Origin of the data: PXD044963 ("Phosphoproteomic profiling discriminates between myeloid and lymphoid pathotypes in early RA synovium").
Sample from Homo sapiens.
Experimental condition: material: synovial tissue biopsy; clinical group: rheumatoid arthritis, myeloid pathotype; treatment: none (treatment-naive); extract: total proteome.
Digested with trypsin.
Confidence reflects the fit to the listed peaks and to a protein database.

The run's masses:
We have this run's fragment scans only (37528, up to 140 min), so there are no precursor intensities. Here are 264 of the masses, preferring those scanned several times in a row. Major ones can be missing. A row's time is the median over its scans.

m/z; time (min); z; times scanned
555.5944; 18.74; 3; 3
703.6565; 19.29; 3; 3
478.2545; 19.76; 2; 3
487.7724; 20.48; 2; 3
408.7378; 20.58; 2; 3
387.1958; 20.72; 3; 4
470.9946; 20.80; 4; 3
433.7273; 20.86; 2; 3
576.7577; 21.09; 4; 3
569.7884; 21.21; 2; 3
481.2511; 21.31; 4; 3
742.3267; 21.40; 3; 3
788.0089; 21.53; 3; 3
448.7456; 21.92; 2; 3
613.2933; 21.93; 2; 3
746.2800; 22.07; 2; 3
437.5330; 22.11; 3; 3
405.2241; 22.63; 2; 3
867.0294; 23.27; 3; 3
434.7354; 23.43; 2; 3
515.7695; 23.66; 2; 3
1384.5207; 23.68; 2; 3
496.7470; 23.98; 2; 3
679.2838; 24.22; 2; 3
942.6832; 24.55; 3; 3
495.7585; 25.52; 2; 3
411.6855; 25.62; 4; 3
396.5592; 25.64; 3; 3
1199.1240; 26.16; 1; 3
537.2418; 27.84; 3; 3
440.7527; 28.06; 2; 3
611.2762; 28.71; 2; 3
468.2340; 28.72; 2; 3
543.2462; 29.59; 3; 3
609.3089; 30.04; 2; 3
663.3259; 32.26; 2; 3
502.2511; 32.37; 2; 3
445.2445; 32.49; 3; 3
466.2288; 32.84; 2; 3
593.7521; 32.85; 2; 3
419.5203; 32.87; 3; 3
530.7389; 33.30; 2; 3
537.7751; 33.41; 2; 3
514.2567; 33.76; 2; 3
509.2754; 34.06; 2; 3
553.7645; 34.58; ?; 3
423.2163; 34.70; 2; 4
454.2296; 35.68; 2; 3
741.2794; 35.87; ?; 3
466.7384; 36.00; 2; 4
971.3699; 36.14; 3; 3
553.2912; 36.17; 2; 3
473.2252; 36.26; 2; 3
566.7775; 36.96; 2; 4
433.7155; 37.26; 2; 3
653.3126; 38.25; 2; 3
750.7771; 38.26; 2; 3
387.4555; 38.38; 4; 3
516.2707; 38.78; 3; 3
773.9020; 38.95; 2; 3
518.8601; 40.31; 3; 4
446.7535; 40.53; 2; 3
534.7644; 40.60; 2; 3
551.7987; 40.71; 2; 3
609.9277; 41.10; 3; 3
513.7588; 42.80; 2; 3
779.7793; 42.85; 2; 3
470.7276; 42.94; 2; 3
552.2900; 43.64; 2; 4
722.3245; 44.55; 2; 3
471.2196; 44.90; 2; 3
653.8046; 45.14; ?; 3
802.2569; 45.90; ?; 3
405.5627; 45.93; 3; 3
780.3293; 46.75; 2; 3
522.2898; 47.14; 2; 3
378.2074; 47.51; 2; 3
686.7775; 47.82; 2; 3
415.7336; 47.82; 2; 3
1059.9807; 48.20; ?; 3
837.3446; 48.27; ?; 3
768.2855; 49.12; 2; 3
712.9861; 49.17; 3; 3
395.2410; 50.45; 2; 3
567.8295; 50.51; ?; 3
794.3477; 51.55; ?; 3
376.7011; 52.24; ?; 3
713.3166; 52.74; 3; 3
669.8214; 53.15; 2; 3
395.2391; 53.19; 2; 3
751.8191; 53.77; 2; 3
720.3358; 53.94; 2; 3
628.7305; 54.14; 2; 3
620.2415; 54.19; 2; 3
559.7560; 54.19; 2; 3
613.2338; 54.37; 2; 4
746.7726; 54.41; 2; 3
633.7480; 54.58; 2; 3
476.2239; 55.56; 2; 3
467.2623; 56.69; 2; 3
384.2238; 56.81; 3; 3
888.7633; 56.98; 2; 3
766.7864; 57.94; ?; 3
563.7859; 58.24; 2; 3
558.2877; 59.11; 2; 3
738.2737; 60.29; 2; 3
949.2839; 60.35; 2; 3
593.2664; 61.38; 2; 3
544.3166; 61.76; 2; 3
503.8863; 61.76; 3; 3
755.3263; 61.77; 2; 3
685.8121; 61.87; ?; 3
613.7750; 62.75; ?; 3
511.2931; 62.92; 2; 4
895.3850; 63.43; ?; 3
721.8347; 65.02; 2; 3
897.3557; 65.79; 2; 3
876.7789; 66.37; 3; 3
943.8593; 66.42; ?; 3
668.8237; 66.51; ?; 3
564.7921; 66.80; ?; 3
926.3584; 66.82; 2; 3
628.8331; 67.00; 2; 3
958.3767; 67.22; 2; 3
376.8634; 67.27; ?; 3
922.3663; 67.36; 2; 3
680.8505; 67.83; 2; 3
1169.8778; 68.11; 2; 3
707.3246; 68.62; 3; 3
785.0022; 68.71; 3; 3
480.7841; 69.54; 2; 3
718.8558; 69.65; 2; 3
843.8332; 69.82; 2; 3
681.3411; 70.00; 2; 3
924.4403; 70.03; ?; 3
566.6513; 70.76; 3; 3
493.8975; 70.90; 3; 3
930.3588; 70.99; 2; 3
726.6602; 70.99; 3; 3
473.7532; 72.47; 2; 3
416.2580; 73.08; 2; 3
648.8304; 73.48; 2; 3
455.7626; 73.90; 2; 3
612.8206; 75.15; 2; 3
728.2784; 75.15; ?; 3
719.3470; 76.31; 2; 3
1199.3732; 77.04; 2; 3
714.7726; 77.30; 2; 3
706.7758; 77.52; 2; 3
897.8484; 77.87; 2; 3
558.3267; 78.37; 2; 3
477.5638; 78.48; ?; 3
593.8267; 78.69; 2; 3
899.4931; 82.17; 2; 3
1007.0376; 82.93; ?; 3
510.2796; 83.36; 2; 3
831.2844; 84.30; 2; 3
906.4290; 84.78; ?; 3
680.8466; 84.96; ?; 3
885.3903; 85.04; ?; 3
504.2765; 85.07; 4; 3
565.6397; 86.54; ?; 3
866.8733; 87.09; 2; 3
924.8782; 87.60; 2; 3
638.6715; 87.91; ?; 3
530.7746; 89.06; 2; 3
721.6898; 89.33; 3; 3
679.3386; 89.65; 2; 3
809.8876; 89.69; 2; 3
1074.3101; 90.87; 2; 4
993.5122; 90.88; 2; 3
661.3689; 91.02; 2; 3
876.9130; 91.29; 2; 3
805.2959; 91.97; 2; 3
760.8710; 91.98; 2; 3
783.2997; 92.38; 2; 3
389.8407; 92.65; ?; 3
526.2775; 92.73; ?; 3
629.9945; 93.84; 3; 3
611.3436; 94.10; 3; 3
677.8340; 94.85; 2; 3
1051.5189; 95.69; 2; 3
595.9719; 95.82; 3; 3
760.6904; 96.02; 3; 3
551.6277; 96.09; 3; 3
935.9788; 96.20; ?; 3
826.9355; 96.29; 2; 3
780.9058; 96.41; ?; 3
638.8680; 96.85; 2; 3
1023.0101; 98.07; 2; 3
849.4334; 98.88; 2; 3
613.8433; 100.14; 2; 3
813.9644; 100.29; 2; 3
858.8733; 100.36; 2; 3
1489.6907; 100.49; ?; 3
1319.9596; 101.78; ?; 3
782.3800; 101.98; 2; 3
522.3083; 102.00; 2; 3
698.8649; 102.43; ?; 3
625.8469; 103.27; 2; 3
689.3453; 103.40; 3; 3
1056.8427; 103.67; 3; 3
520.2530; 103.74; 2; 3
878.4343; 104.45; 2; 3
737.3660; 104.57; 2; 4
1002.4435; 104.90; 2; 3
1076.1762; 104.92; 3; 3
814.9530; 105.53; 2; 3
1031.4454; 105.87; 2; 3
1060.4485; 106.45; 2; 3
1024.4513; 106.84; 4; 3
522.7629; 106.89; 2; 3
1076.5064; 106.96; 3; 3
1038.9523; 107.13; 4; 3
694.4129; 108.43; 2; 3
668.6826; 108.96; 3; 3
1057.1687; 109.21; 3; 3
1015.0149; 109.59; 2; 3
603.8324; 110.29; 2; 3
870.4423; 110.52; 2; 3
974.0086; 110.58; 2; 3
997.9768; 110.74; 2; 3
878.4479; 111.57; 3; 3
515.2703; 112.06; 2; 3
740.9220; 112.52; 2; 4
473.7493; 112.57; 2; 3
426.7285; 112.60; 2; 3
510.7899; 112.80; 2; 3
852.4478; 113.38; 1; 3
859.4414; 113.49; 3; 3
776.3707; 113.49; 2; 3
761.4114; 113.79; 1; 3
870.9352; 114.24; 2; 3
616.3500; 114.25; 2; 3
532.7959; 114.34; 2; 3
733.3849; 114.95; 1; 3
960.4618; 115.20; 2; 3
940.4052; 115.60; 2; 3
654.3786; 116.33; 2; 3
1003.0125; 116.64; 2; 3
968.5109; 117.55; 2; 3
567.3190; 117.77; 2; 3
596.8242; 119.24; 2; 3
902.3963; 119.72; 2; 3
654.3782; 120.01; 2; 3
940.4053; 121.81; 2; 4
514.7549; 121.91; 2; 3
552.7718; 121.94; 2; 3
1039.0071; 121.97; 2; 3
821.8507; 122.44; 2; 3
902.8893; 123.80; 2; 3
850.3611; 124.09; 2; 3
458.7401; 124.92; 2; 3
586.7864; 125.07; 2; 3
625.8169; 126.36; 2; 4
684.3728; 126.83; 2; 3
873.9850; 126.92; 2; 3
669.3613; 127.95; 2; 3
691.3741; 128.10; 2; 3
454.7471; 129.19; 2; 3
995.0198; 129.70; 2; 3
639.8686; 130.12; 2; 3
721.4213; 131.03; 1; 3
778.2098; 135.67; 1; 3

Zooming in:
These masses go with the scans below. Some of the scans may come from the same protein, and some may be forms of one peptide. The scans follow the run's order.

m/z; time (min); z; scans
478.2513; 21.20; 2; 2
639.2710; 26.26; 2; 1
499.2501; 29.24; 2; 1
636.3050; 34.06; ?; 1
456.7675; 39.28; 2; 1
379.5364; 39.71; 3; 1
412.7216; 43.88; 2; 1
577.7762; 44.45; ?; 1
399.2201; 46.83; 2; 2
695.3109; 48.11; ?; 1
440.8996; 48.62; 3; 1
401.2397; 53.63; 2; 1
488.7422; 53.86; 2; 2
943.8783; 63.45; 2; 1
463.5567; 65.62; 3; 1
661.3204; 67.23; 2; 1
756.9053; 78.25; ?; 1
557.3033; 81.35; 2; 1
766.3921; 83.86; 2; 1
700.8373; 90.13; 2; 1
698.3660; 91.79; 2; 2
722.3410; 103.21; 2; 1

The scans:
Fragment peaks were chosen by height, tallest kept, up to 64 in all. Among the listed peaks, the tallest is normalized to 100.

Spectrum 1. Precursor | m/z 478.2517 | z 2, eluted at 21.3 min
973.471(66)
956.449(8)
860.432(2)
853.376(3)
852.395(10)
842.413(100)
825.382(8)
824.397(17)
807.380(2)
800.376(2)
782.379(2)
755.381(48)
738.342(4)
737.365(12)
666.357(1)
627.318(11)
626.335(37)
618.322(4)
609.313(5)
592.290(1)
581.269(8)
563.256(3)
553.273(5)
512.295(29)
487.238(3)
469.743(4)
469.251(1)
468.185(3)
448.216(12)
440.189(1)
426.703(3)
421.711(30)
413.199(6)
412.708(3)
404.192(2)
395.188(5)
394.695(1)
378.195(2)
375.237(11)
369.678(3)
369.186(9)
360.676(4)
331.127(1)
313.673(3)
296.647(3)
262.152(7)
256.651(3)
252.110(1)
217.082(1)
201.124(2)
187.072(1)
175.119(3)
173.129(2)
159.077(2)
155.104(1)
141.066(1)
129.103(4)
ID: LSQ(deam)NHISR
Confidence in the match: almost certain, 98%
Also possible: none
Source protein: Prolargin (PRELP, P51888)
Peak assignments: 173.129 = a2 | 175.119 = y1 | 201.124 = b2 | 217.082 = internal-SQ(deam) | 252.110 = internal-NH | 256.651 = y4^2 | 262.152 = y2 | 313.673 = y5^2 | 331.127 = internal-SQ(deam)N | 369.186 = y6-H2O^2 | 369.678 = y6-NH3^2 | 375.237 = y3 | 378.195 = y6^2 | 412.708 = y7-H2O^2 | 413.199 = y7-NH3^2 | 421.711 = y7^2 | 468.185 = internal-SQ(deam)NH | 469.251 = p-H2O^2 | 469.743 = p-NH3^2 | 512.295 = y4 | 553.273 = a5 | 563.256 = b5-H2O | 581.269 = b5 | 609.313 = y5-NH3 | 626.335 = y5 | 737.365 = y6-H2O | 755.381 = y6 | 824.397 = y7-H2O | 825.382 = y7-NH3 | 842.413 = y7

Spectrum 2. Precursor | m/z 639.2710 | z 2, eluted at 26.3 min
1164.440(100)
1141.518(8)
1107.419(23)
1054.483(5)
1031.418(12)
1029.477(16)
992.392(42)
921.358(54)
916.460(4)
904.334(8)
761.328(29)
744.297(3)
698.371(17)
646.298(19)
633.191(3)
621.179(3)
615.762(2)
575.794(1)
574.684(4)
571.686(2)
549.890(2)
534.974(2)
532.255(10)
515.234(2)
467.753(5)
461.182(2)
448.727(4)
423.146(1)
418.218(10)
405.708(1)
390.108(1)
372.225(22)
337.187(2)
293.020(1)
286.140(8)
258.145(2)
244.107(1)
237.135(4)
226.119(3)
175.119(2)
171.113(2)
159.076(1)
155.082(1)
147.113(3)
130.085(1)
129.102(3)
ID: IGDAC(cam)DNC(cam)PQK
Confidence in the match: highly likely, 90%
Also possible: none
Source protein: Cartilage oligomeric matrix protein (COMP, P49747)
Peak assignments: 129.102 = y1-H2O | 130.085 = y1-NH3 | 147.113 = y1 | 171.113 = b2 | 226.119 = internal-PQ | 258.145 = a3 | 286.140 = b3 | 372.225 = y3 | 390.108 = internal-C(cam)DN | 461.182 = y7^2 | 515.234 = y4-NH3 | 532.255 = y4 | 646.298 = y5 | 744.297 = y6-NH3 | 761.328 = y6 | 904.334 = y7-NH3 | 921.358 = y7 | 992.392 = y8 | 1107.419 = y9 | 1164.440 = y10

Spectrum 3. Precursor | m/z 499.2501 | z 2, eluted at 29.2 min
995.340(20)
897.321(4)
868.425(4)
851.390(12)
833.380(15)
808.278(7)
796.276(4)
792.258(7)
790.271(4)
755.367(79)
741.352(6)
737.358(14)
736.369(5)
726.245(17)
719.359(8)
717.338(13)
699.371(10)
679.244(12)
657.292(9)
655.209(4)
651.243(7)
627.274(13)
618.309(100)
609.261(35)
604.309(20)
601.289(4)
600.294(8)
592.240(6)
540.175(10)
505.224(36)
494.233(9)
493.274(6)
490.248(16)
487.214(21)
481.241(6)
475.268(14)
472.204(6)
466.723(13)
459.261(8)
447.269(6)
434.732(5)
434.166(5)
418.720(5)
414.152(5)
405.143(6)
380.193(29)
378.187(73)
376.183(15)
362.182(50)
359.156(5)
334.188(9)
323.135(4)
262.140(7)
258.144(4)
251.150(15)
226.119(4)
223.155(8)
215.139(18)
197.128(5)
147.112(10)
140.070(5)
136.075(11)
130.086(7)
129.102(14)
ID: EIHLENN(deam)K
Confidence in the match: almost certain, 99%
Also possible: none
Source protein: Asporin (ASPN, Q9BXN1)
Peak assignments: 129.102 = y1-H2O | 130.086 = y1-NH3 | 147.112 = y1 | 215.139 = a2 | 223.155 = internal-IH-CO | 251.150 = internal-IH | 262.140 = y2 | 359.156 = y3-NH3 | 362.182 = b3-H2O | 376.183 = y3 | 378.187 = y6^2 | 380.193 = b3 | 434.732 = y7^2 | 472.204 = internal-LENN(deam) | 475.268 = b4-H2O | 487.214 = y4-H2O | 490.248 = p-H2O^2 | 493.274 = b4 | 494.233 = internal-HLEN | 505.224 = y4 | 600.294 = y5-H2O | 604.309 = b5-H2O | 618.309 = y5 | 736.369 = b6 | 737.358 = y6-H2O | 755.367 = y6 | 833.380 = b7-H2O | 851.390 = b7

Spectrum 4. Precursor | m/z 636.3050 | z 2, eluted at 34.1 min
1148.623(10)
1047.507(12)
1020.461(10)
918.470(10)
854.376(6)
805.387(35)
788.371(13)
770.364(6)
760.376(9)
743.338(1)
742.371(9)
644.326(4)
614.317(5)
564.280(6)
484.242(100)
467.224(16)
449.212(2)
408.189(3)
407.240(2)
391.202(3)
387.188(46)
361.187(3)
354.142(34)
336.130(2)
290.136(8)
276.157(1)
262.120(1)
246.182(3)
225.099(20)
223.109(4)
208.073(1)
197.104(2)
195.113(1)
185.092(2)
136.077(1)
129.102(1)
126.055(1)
ID: SHELPSHPPPSS
Confidence in the match: almost certain, 99%
Also possible: none
Source protein: Alpha-hemoglobin-stabilizing protein (AHSP, Q9NZD4)
Peak assignments: 185.092 = internal-PS | 195.113 = internal-PP | 197.104 = a2 | 225.099 = b2 | 290.136 = y3 | 336.130 = b3-H2O | 354.142 = b3 | 387.188 = y4 | 449.212 = b4-H2O | 467.224 = b4 | 484.242 = y5 | 564.280 = b5 | 760.376 = a7 | 770.364 = b7-H2O | 788.371 = b7 | 805.387 = y8 | 918.470 = y9 | 1047.507 = y10

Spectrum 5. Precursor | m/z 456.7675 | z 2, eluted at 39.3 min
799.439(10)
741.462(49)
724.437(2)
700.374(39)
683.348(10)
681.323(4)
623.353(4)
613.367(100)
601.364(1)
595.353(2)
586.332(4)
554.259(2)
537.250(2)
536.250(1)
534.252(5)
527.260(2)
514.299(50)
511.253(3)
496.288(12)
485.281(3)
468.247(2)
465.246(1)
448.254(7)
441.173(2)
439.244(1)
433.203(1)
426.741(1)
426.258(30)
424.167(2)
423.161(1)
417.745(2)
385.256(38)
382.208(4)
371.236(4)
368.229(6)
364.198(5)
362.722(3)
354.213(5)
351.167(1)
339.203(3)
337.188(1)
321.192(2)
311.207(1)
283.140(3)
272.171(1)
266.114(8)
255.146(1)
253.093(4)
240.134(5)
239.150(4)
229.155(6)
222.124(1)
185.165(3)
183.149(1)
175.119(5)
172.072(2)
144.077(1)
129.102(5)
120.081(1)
ID: (carb)-QKVEPLR
Confidence in the match: highly likely, 85%
Also possible: something else [less likely, 15%]
Source protein: Apolipoprotein A-I (APOA1, P02647)
Peak assignments: 144.077 = a1 | 172.072 = b1 | 175.119 = y1 | 272.171 = a2 | 283.140 = b2-NH3 | 362.722 = y6-NH3^2 | 368.229 = y3-NH3 | 371.236 = y6^2 | 382.208 = b3-NH3 | 385.256 = y3 | 448.254 = p-NH3^2 | 496.288 = y4-H2O | 511.253 = b4-NH3 | 514.299 = y4 | 595.353 = y5-H2O | 613.367 = y5 | 724.437 = y6-NH3 | 741.462 = y6

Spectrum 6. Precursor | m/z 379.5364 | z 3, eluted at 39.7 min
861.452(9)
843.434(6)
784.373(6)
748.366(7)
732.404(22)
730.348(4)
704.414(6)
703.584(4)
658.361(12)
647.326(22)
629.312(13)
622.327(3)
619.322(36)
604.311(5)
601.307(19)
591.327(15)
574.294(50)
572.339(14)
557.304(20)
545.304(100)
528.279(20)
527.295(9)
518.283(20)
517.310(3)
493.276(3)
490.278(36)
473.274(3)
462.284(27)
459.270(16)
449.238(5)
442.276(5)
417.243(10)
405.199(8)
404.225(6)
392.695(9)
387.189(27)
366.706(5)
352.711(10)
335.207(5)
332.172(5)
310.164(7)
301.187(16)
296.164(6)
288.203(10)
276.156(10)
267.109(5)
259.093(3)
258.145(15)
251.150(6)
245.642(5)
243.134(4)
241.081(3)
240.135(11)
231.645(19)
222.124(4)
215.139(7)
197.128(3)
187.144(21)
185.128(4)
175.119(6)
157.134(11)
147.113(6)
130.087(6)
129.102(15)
ID: no peptide assigned

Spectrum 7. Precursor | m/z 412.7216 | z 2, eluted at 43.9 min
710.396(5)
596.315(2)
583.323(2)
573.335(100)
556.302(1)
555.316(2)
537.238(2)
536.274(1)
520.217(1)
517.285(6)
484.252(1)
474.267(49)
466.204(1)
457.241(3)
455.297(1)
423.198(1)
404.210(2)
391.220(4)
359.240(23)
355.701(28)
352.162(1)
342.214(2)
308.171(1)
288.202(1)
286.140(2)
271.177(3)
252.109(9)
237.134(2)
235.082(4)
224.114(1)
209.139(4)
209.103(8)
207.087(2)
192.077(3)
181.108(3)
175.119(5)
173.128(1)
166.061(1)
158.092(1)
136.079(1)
ID: (carb)-AHVDALR
Confidence in the match: highly likely, 90%
Also possible: none
Source protein: Apolipoprotein A-I (APOA1, P02647)
Peak assignments: 158.092 = y1-NH3 | 175.119 = y1 | 209.139 = internal-HV-CO | 224.114 = a2 | 237.134 = internal-HV | 252.109 = b2 | 271.177 = y2-NH3 | 286.140 = internal-VDA | 288.202 = y2 | 342.214 = y3-NH3 | 352.162 = internal-HVD | 355.701 = y6^2 | 359.240 = y3 | 404.210 = p-NH3^2 | 423.198 = internal-HVDA | 457.241 = y4-NH3 | 466.204 = b4 | 474.267 = y4 | 537.238 = b5 | 573.335 = y5 | 710.396 = y6

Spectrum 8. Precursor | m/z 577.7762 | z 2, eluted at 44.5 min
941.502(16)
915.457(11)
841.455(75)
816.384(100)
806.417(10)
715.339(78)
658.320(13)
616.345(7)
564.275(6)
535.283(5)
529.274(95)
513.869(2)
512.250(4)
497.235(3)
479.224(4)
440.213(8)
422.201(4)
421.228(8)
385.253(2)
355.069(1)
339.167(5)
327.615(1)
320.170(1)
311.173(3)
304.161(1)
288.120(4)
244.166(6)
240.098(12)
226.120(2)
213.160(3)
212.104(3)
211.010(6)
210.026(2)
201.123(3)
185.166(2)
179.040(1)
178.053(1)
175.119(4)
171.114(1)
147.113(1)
ID: (pyro)-QQVTGEPQER
Confidence in the match: almost certain, 99%
Also possible: none
Source protein: Alpha-hemoglobin-stabilizing protein (AHSP, Q9NZD4)
Peak assignments: 175.119 = y1 | 201.123 = internal-VT | 212.104 = a2 | 226.120 = internal-PQ | 240.098 = b2 | 288.120 = internal-TGE | 304.161 = y2 | 311.173 = a3 | 339.167 = b3 | 422.201 = b4-H2O | 440.213 = b4 | 479.224 = b5-H2O | 497.235 = b5 | 512.250 = y4-NH3 | 529.274 = y4 | 658.320 = y5 | 715.339 = y6 | 816.384 = y7 | 915.457 = y8

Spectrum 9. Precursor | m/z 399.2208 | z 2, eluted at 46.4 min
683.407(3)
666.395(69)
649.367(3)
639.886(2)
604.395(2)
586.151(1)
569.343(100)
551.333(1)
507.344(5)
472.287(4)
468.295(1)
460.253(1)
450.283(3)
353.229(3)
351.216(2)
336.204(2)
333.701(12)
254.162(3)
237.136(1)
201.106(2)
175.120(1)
ID: MPPRVPT
Confidence in the match: highly likely, 95%
Also possible: none
Source protein: Prolargin (PRELP, P51888)
Peak assignments: 201.106 = a2 | 254.162 = internal-PR | 333.701 = y6^2 | 351.216 = internal-PPR | 353.229 = internal-PRV | 450.283 = internal-PPRV | 472.287 = y4 | 551.333 = y5-H2O | 569.343 = y5 | 649.367 = y6-NH3 | 666.395 = y6

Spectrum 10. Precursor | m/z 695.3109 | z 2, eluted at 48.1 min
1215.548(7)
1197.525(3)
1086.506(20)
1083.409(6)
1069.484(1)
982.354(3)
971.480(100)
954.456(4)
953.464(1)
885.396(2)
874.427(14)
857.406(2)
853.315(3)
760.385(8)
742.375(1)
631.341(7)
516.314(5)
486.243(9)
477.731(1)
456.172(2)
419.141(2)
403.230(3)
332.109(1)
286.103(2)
ID: SSEDPNEDIVER
Confidence in the match: almost certain, 99%
Also possible: none
Source protein: Immunoglobulin J chain (JCHAIN, P01591)
Peak assignments: 286.103 = b3-H2O | 332.109 = internal-SED | 403.230 = y3 | 419.141 = b4 | 456.172 = internal-EDPN | 477.731 = y8-NH3^2 | 486.243 = y8^2 | 516.314 = y4 | 631.341 = y5 | 742.375 = y6-H2O | 760.385 = y6 | 857.406 = y7-NH3 | 874.427 = y7 | 953.464 = y8-H2O | 954.456 = y8-NH3 | 971.480 = y8 | 1069.484 = y9-NH3 | 1086.506 = y9 | 1215.548 = y10

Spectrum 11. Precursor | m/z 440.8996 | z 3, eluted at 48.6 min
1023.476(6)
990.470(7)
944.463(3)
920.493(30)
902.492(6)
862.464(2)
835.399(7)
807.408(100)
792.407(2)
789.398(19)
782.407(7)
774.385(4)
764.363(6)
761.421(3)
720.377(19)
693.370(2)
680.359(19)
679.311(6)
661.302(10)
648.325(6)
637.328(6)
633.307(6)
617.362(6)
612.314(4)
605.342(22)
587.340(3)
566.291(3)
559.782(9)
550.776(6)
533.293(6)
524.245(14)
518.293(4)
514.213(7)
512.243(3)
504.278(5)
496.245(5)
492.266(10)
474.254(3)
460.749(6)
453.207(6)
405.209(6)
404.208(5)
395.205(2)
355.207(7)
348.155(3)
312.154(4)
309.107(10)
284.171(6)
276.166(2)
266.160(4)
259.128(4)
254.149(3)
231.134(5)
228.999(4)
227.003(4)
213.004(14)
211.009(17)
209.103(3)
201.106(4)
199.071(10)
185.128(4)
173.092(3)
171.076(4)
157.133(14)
ID: ALSELSDLHAHK
Confidence in the match: almost certain, 99%
Also possible: none
Source protein: Hemoglobin subunit alpha (HBA, P01966, Bos taurus) (or a close relative), a common contaminant
Peak assignments: 157.133 = a2 | 185.128 = b2 | 209.103 = internal-HA | 254.149 = b3-H2O | 266.160 = y2-H2O | 284.171 = y2 | 355.207 = y3 | 395.205 = y7-H2O^2 | 404.208 = y7^2 | 453.207 = internal-SDLH | 460.749 = y8^2 | 474.254 = y4-H2O | 492.266 = y4 | 559.782 = y10-H2O^2 | 720.377 = y6 | 789.398 = y7-H2O | 807.408 = y7 | 920.493 = y8

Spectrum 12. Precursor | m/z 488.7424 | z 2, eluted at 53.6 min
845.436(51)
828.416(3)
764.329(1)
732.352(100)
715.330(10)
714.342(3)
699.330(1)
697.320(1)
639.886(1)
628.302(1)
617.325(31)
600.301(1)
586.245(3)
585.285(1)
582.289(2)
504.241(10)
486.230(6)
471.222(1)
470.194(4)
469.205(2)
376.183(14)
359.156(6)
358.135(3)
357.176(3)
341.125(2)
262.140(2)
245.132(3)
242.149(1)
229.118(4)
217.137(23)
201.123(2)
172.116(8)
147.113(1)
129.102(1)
ID: MLDLQNN(deam)K
Confidence in the match: almost certain, 98%
Also possible: none
Source protein: Asporin (ASPN, Q9BXN1)
Peak assignments: 129.102 = y1-H2O | 147.113 = y1 | 201.123 = internal-LD-CO | 217.137 = a2 | 229.118 = internal-LD | 242.149 = internal-LQ | 245.132 = b2 | 262.140 = y2 | 357.176 = internal-DLQ | 358.135 = internal-QNN(deam) | 359.156 = y3-NH3 | 376.183 = y3 | 471.222 = internal-DLQN | 486.230 = y4-H2O | 504.241 = y4 | 600.301 = y5-NH3 | 617.325 = y5 | 714.342 = y6-H2O | 715.330 = y6-NH3 | 732.352 = y6 | 828.416 = y7-NH3 | 845.436 = y7

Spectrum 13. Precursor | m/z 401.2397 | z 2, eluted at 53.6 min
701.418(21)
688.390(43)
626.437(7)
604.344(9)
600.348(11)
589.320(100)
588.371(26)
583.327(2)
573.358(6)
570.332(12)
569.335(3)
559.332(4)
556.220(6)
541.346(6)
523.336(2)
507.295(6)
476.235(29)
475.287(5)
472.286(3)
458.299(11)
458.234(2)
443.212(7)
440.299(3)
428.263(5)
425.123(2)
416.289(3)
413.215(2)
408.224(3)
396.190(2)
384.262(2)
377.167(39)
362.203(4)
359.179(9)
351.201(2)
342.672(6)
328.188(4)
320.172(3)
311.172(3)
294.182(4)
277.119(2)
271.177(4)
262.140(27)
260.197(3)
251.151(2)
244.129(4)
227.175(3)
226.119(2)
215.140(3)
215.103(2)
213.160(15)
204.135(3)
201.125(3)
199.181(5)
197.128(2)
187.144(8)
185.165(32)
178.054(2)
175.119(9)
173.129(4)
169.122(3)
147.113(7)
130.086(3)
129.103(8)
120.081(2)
ID: IVLVDN(deam)K
Confidence in the match: almost certain, 99%
Also possible: none
Source protein: Immunoglobulin J chain (JCHAIN, P01591)
Peak assignments: 129.103 = y1-H2O | 130.086 = y1-NH3 | 147.113 = y1 | 185.165 = a2 | 213.160 = b2 | 215.103 = internal-VD | 244.129 = y2-H2O | 262.140 = y2 | 328.188 = internal-LVD | 377.167 = y3 | 443.212 = internal-LVDN(deam) | 476.235 = y4 | 589.320 = y5 | 688.390 = y6

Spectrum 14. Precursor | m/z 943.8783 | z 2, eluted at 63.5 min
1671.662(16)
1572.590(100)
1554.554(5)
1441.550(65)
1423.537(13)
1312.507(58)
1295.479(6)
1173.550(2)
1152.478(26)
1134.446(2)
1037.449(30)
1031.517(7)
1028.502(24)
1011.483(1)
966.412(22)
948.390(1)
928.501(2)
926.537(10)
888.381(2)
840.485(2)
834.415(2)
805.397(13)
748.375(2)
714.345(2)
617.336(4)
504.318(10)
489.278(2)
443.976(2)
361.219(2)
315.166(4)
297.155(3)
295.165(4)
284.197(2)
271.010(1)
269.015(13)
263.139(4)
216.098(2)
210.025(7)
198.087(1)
ID: unknown

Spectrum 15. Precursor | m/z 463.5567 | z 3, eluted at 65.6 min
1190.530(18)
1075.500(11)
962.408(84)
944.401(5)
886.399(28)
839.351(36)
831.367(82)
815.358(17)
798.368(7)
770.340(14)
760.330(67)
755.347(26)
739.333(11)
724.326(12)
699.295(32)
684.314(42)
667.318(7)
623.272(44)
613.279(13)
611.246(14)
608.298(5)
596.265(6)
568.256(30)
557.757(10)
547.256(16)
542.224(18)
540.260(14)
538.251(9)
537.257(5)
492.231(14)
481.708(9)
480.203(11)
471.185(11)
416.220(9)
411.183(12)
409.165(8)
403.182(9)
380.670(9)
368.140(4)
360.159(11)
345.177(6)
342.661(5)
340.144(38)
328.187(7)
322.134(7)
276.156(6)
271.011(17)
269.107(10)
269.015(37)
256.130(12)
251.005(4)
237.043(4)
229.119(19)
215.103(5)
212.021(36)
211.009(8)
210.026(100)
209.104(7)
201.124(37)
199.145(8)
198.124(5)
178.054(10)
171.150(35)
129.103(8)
ID: VVDLMAHMASK(cm)E
Confidence in the match: about even, 50%
Also possible: something else [about even, 50%]
Source protein: Glyceraldehyde-3-phosphate dehydrogenase (GAPDH, P04406), if the peptide is right
Peak assignments: 171.150 = a2 | 199.145 = b2 | 328.187 = internal-VDL | 340.144 = internal-MAH | 345.177 = internal-ASK(cm) | 360.159 = internal-DLM | 380.670 = y6^2 | 403.182 = y3-H2O | 411.183 = internal-AHMA | 471.185 = internal-MAHM | 481.708 = y8^2 | 492.231 = y4 | 538.251 = y9^2 | 623.272 = y5 | 760.330 = y6 | 831.367 = y7 | 944.401 = y8-H2O | 962.408 = y8 | 1075.500 = y9 | 1190.530 = y10

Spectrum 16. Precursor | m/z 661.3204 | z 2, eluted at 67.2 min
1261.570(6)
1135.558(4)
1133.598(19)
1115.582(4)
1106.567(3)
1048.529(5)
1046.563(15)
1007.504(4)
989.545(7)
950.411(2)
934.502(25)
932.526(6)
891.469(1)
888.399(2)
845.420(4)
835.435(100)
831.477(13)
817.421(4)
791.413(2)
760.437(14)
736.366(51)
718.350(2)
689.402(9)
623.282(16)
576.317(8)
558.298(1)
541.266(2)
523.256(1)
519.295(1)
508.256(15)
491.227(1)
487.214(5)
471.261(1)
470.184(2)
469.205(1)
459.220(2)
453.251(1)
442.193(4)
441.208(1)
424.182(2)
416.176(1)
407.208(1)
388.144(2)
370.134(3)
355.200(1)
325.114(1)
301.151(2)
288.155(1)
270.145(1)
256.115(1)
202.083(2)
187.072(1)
ID: ADSNVVLDTTMR
Confidence in the match: highly likely, 90%
Also possible: none
Source protein: Cartilage oligomeric matrix protein (COMP, P49747)
Peak assignments: 187.072 = b2 | 202.083 = internal-SN | 301.151 = internal-SNV | 370.134 = b4-H2O | 388.144 = b4 | 407.208 = y3 | 416.176 = internal-DSNV | 459.220 = a5 | 469.205 = b5-H2O | 470.184 = b5-NH3 | 487.214 = b5 | 491.227 = y4-NH3 | 508.256 = y4 | 623.282 = y5 | 718.350 = y6-H2O | 736.366 = y6 | 817.421 = y7-H2O | 835.435 = y7 | 934.502 = y8

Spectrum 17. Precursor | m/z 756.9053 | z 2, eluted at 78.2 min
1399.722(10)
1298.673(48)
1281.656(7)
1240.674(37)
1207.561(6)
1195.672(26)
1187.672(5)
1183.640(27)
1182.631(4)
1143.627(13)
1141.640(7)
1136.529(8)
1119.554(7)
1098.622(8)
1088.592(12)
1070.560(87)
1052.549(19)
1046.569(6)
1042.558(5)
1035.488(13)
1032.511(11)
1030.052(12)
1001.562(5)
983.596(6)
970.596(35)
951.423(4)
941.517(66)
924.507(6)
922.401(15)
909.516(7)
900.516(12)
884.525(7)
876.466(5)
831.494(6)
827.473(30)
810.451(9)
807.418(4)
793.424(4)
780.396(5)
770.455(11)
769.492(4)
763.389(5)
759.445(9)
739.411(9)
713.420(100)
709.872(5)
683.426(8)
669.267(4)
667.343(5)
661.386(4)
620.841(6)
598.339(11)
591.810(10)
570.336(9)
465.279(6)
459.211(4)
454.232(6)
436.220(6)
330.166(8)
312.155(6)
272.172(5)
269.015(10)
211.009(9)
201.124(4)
ID: ITDIENGSLANIPR
Confidence in the match: almost certain, 99%
Also possible: none
Source protein: Asporin (ASPN, Q9BXN1)
Peak assignments: 201.124 = internal-SL | 272.172 = y2 | 312.155 = b3-H2O | 330.166 = b3 | 459.211 = internal-TDIE | 570.336 = y5 | 683.426 = y6 | 770.455 = y7 | 810.451 = y8-NH3 | 827.473 = y8 | 941.517 = y9 | 1052.549 = y10-H2O | 1070.560 = y10 | 1183.640 = y11 | 1281.656 = y12-NH3 | 1298.673 = y12 | 1399.722 = y13

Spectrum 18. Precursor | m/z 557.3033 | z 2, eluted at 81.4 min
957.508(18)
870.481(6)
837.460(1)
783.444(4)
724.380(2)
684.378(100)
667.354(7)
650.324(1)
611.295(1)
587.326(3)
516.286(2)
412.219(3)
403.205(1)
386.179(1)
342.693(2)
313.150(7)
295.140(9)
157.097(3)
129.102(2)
ID: (carb)-ISSVPAINNR
Confidence in the match: highly likely, 90%
Also possible: none
Source protein: Prolargin (PRELP, P51888)
Peak assignments: 129.102 = a1 | 157.097 = b1 | 313.150 = b3-H2O | 342.693 = y6^2 | 386.179 = y3-NH3 | 403.205 = y3 | 412.219 = b4-H2O | 516.286 = y4 | 587.326 = y5 | 667.354 = y6-NH3 | 684.378 = y6 | 783.444 = y7 | 870.481 = y8 | 957.508 = y9

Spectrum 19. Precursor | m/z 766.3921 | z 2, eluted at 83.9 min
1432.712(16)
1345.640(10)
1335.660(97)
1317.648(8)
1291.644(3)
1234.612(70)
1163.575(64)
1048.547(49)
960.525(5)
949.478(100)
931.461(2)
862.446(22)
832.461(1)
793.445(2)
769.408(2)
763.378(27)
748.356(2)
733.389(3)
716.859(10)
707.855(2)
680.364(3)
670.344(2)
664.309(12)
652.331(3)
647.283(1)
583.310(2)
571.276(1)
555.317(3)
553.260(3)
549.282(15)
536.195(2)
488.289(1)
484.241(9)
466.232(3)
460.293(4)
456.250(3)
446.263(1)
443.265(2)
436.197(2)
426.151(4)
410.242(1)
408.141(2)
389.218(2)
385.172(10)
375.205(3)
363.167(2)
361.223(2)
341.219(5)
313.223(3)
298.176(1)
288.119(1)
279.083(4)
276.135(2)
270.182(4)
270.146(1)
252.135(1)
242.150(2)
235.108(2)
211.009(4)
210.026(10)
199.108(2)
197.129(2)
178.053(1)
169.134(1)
ID: VPTAN(deam)VSVVDLTC(cam)R
Confidence in the match: almost certain, 99%
Also possible: none
Source protein: Glyceraldehyde-3-phosphate dehydrogenase (GAPDH, P04406)
Peak assignments: 169.134 = a2 | 197.129 = b2 | 199.108 = internal-PT | 252.135 = internal-PTA-H2O | 270.146 = internal-PTA | 270.182 = a3 | 288.119 = internal-TAN(deam) | 298.176 = b3 | 385.172 = internal-PTAN(deam) | 436.197 = y3 | 466.232 = b5-H2O | 484.241 = b5 | 549.282 = y4 | 555.317 = a6 | 571.276 = internal-PTAN(deam)VS | 583.310 = b6 | 647.283 = y5-NH3 | 652.331 = b7-H2O | 664.309 = y5 | 670.344 = b7 | 707.855 = y13-H2O^2 | 716.859 = y13^2 | 763.378 = y6 | 769.408 = b8 | 862.446 = y7 | 931.461 = y8-H2O | 949.478 = y8 | 1048.547 = y9 | 1163.575 = y10 | 1234.612 = y11 | 1317.648 = y12-H2O | 1335.660 = y12 | 1432.712 = y13

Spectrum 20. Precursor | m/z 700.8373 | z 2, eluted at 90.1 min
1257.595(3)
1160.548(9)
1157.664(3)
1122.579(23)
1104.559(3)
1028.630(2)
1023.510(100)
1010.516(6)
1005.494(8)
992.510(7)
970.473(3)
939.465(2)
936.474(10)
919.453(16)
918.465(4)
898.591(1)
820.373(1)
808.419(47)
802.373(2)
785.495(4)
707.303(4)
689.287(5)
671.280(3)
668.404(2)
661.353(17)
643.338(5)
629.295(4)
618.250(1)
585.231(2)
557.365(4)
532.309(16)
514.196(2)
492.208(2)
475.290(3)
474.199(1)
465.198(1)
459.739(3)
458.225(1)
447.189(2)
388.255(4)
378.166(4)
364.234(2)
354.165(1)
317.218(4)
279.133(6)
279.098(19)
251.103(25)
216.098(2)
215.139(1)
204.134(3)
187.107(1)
ID: DYVSQFEGSALGK
Confidence in the match: almost certain, 99%
Also possible: none
Source protein: Apolipoprotein A-I (APOA1, P02647)
Peak assignments: 187.107 = y2-NH3 | 204.134 = y2 | 216.098 = internal-SQ | 251.103 = a2 | 279.098 = b2 | 317.218 = y3 | 378.166 = b3 | 388.255 = y4 | 447.189 = b4-H2O | 459.739 = y9-H2O^2 | 465.198 = b4 | 475.290 = y5 | 492.208 = internal-SQFE | 532.309 = y6 | 643.338 = y7-H2O | 661.353 = y7 | 808.419 = y8 | 918.465 = y9-H2O | 919.453 = y9-NH3 | 936.474 = y9 | 1005.494 = y10-H2O | 1023.510 = y10 | 1104.559 = y11-H2O | 1122.579 = y11

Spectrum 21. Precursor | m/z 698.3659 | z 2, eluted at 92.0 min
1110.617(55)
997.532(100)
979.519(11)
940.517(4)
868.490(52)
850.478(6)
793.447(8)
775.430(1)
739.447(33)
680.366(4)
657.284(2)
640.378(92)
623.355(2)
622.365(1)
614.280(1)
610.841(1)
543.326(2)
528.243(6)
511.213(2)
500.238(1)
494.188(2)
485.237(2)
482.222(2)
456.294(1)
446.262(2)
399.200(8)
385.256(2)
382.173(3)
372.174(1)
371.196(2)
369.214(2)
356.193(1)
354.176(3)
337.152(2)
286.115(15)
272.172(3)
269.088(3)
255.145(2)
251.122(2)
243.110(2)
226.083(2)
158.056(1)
ID: (carb)-NQLEEVPSALPR
Confidence in the match: highly likely, 85%
Also possible: something else [less likely, 15%]
Source protein: Prolargin (PRELP, P51888)
Peak assignments: 158.056 = b1 | 255.145 = y2-NH3 | 269.088 = b2-NH3 | 272.172 = y2 | 286.115 = b2 | 369.214 = internal-PSAL | 371.196 = internal-QLE | 372.174 = internal-LEE | 382.173 = b3-NH3 | 385.256 = y3 | 399.200 = b3 | 456.294 = y4 | 500.238 = internal-QLEE | 511.213 = b4-NH3 | 528.243 = b4 | 543.326 = y5 | 610.841 = y11-H2O^2 | 622.365 = y6-H2O | 623.355 = y6-NH3 | 640.378 = y6 | 657.284 = b5 | 739.447 = y7 | 850.478 = y8-H2O | 868.490 = y8 | 979.519 = y9-H2O | 997.532 = y9 | 1110.617 = y10

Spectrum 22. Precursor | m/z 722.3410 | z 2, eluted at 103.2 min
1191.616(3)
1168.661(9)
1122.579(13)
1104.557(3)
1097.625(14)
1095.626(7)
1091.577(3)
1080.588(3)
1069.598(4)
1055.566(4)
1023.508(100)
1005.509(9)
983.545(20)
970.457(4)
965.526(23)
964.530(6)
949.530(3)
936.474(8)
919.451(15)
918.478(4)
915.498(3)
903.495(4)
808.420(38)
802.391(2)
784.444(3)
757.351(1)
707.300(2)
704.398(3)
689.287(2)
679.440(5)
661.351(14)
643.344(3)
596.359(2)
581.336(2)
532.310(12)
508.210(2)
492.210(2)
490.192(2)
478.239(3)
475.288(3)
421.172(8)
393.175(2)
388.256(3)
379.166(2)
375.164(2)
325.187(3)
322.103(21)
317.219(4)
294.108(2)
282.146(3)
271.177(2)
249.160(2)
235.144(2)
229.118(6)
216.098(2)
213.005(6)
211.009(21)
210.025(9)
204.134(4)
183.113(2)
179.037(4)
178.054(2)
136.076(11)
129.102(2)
Against scan 20, the neutral mass is about 43.01 Da heavier. Shared peaks include scan 20's y4, y5, y6, y7, y8, y9, y10 and y11. Shifted by that mass: that scan's b2 to 322.103, b3 to 421.172.
ID: (carb)-DYVSQFEGSALGK
Confidence in the match: more likely than not, 80%
Also possible: something else [less likely, 20%]
Source protein: Apolipoprotein A-I (APOA1, P02647), if the peptide is right
Peak assignments: 129.102 = y1-H2O | 136.076 = Imm-Y | 204.134 = y2 | 216.098 = internal-SQ | 294.108 = a2 | 317.219 = y3 | 322.103 = b2 | 388.256 = y4 | 393.175 = a3 | 421.172 = b3 | 475.288 = y5 | 490.192 = b4-H2O | 492.210 = internal-SQFE | 532.310 = y6 | 643.344 = y7-H2O | 661.351 = y7 | 808.420 = y8 | 919.451 = y9-NH3 | 936.474 = y9 | 1005.509 = y10-H2O | 1023.508 = y10 | 1122.579 = y11

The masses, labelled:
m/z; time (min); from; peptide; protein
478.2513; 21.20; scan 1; LSQ(deam)NHISR; PRELP
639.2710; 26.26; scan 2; IGDAC(cam)DNC(cam)PQK; COMP
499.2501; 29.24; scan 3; EIHLENN(deam)K; ASPN
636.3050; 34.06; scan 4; SHELPSHPPPSS; AHSP
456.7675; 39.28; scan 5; (carb)-QKVEPLR; APOA1
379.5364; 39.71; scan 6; unknown; -
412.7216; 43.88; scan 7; (carb)-AHVDALR; APOA1
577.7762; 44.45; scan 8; (pyro)-QQVTGEPQER; AHSP
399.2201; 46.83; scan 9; MPPRVPT; PRELP
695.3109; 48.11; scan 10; SSEDPNEDIVER; JCHAIN
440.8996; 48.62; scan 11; ALSELSDLHAHK; HBA of Bos taurus (or a close relative), a contaminant
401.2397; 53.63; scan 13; IVLVDN(deam)K; JCHAIN
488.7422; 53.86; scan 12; MLDLQNN(deam)K; ASPN
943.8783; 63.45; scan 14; unknown; -
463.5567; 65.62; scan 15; VVDLMAHMASK(cm)E (uncertain); GAPDH, if the peptide is right
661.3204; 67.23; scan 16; ADSNVVLDTTMR; COMP
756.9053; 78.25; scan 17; ITDIENGSLANIPR; ASPN
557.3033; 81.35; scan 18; (carb)-ISSVPAINNR; PRELP
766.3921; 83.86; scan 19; VPTAN(deam)VSVVDLTC(cam)R; GAPDH
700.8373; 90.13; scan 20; DYVSQFEGSALGK; APOA1
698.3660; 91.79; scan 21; (carb)-NQLEEVPSALPR; PRELP
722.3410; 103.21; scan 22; (carb)-DYVSQFEGSALGK (uncertain); APOA1, if the peptide is right

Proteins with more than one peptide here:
- Scans 1, 9, 18 and 21: 4 peptides of Prolargin (PRELP, P51888). These scans cover residues 160-171, 178-185, 236-242 and 303-312 of its 382 residues.
- Scans 2 and 16: 2 peptides of Cartilage oligomeric matrix protein (COMP, P49747). These scans cover residues 403-413 and 707-718 of its 757 residues.
- Scans 3, 12 and 17: 3 peptides of Asporin (ASPN, Q9BXN1). These scans cover residues 106-113, 277-290 and 293-300 of its 380 residues.
- Scans 4 and 8: 2 peptides of Alpha-hemoglobin-stabilizing protein (AHSP, Q9NZD4). These scans cover residues 54-63 and 91-102 of its 102 residues.
- Scans 5, 7 and 20: 3 peptides of Apolipoprotein A-I (APOA1, P02647). These scans cover residues 52-64, 141-147 and 178-184 of its 267 residues. Scan 22 may belong here too.
- Scans 10 and 13: 2 peptides of Immunoglobulin J chain (JCHAIN, P01591). These scans cover residues 28-34 and 47-58 of its 159 residues.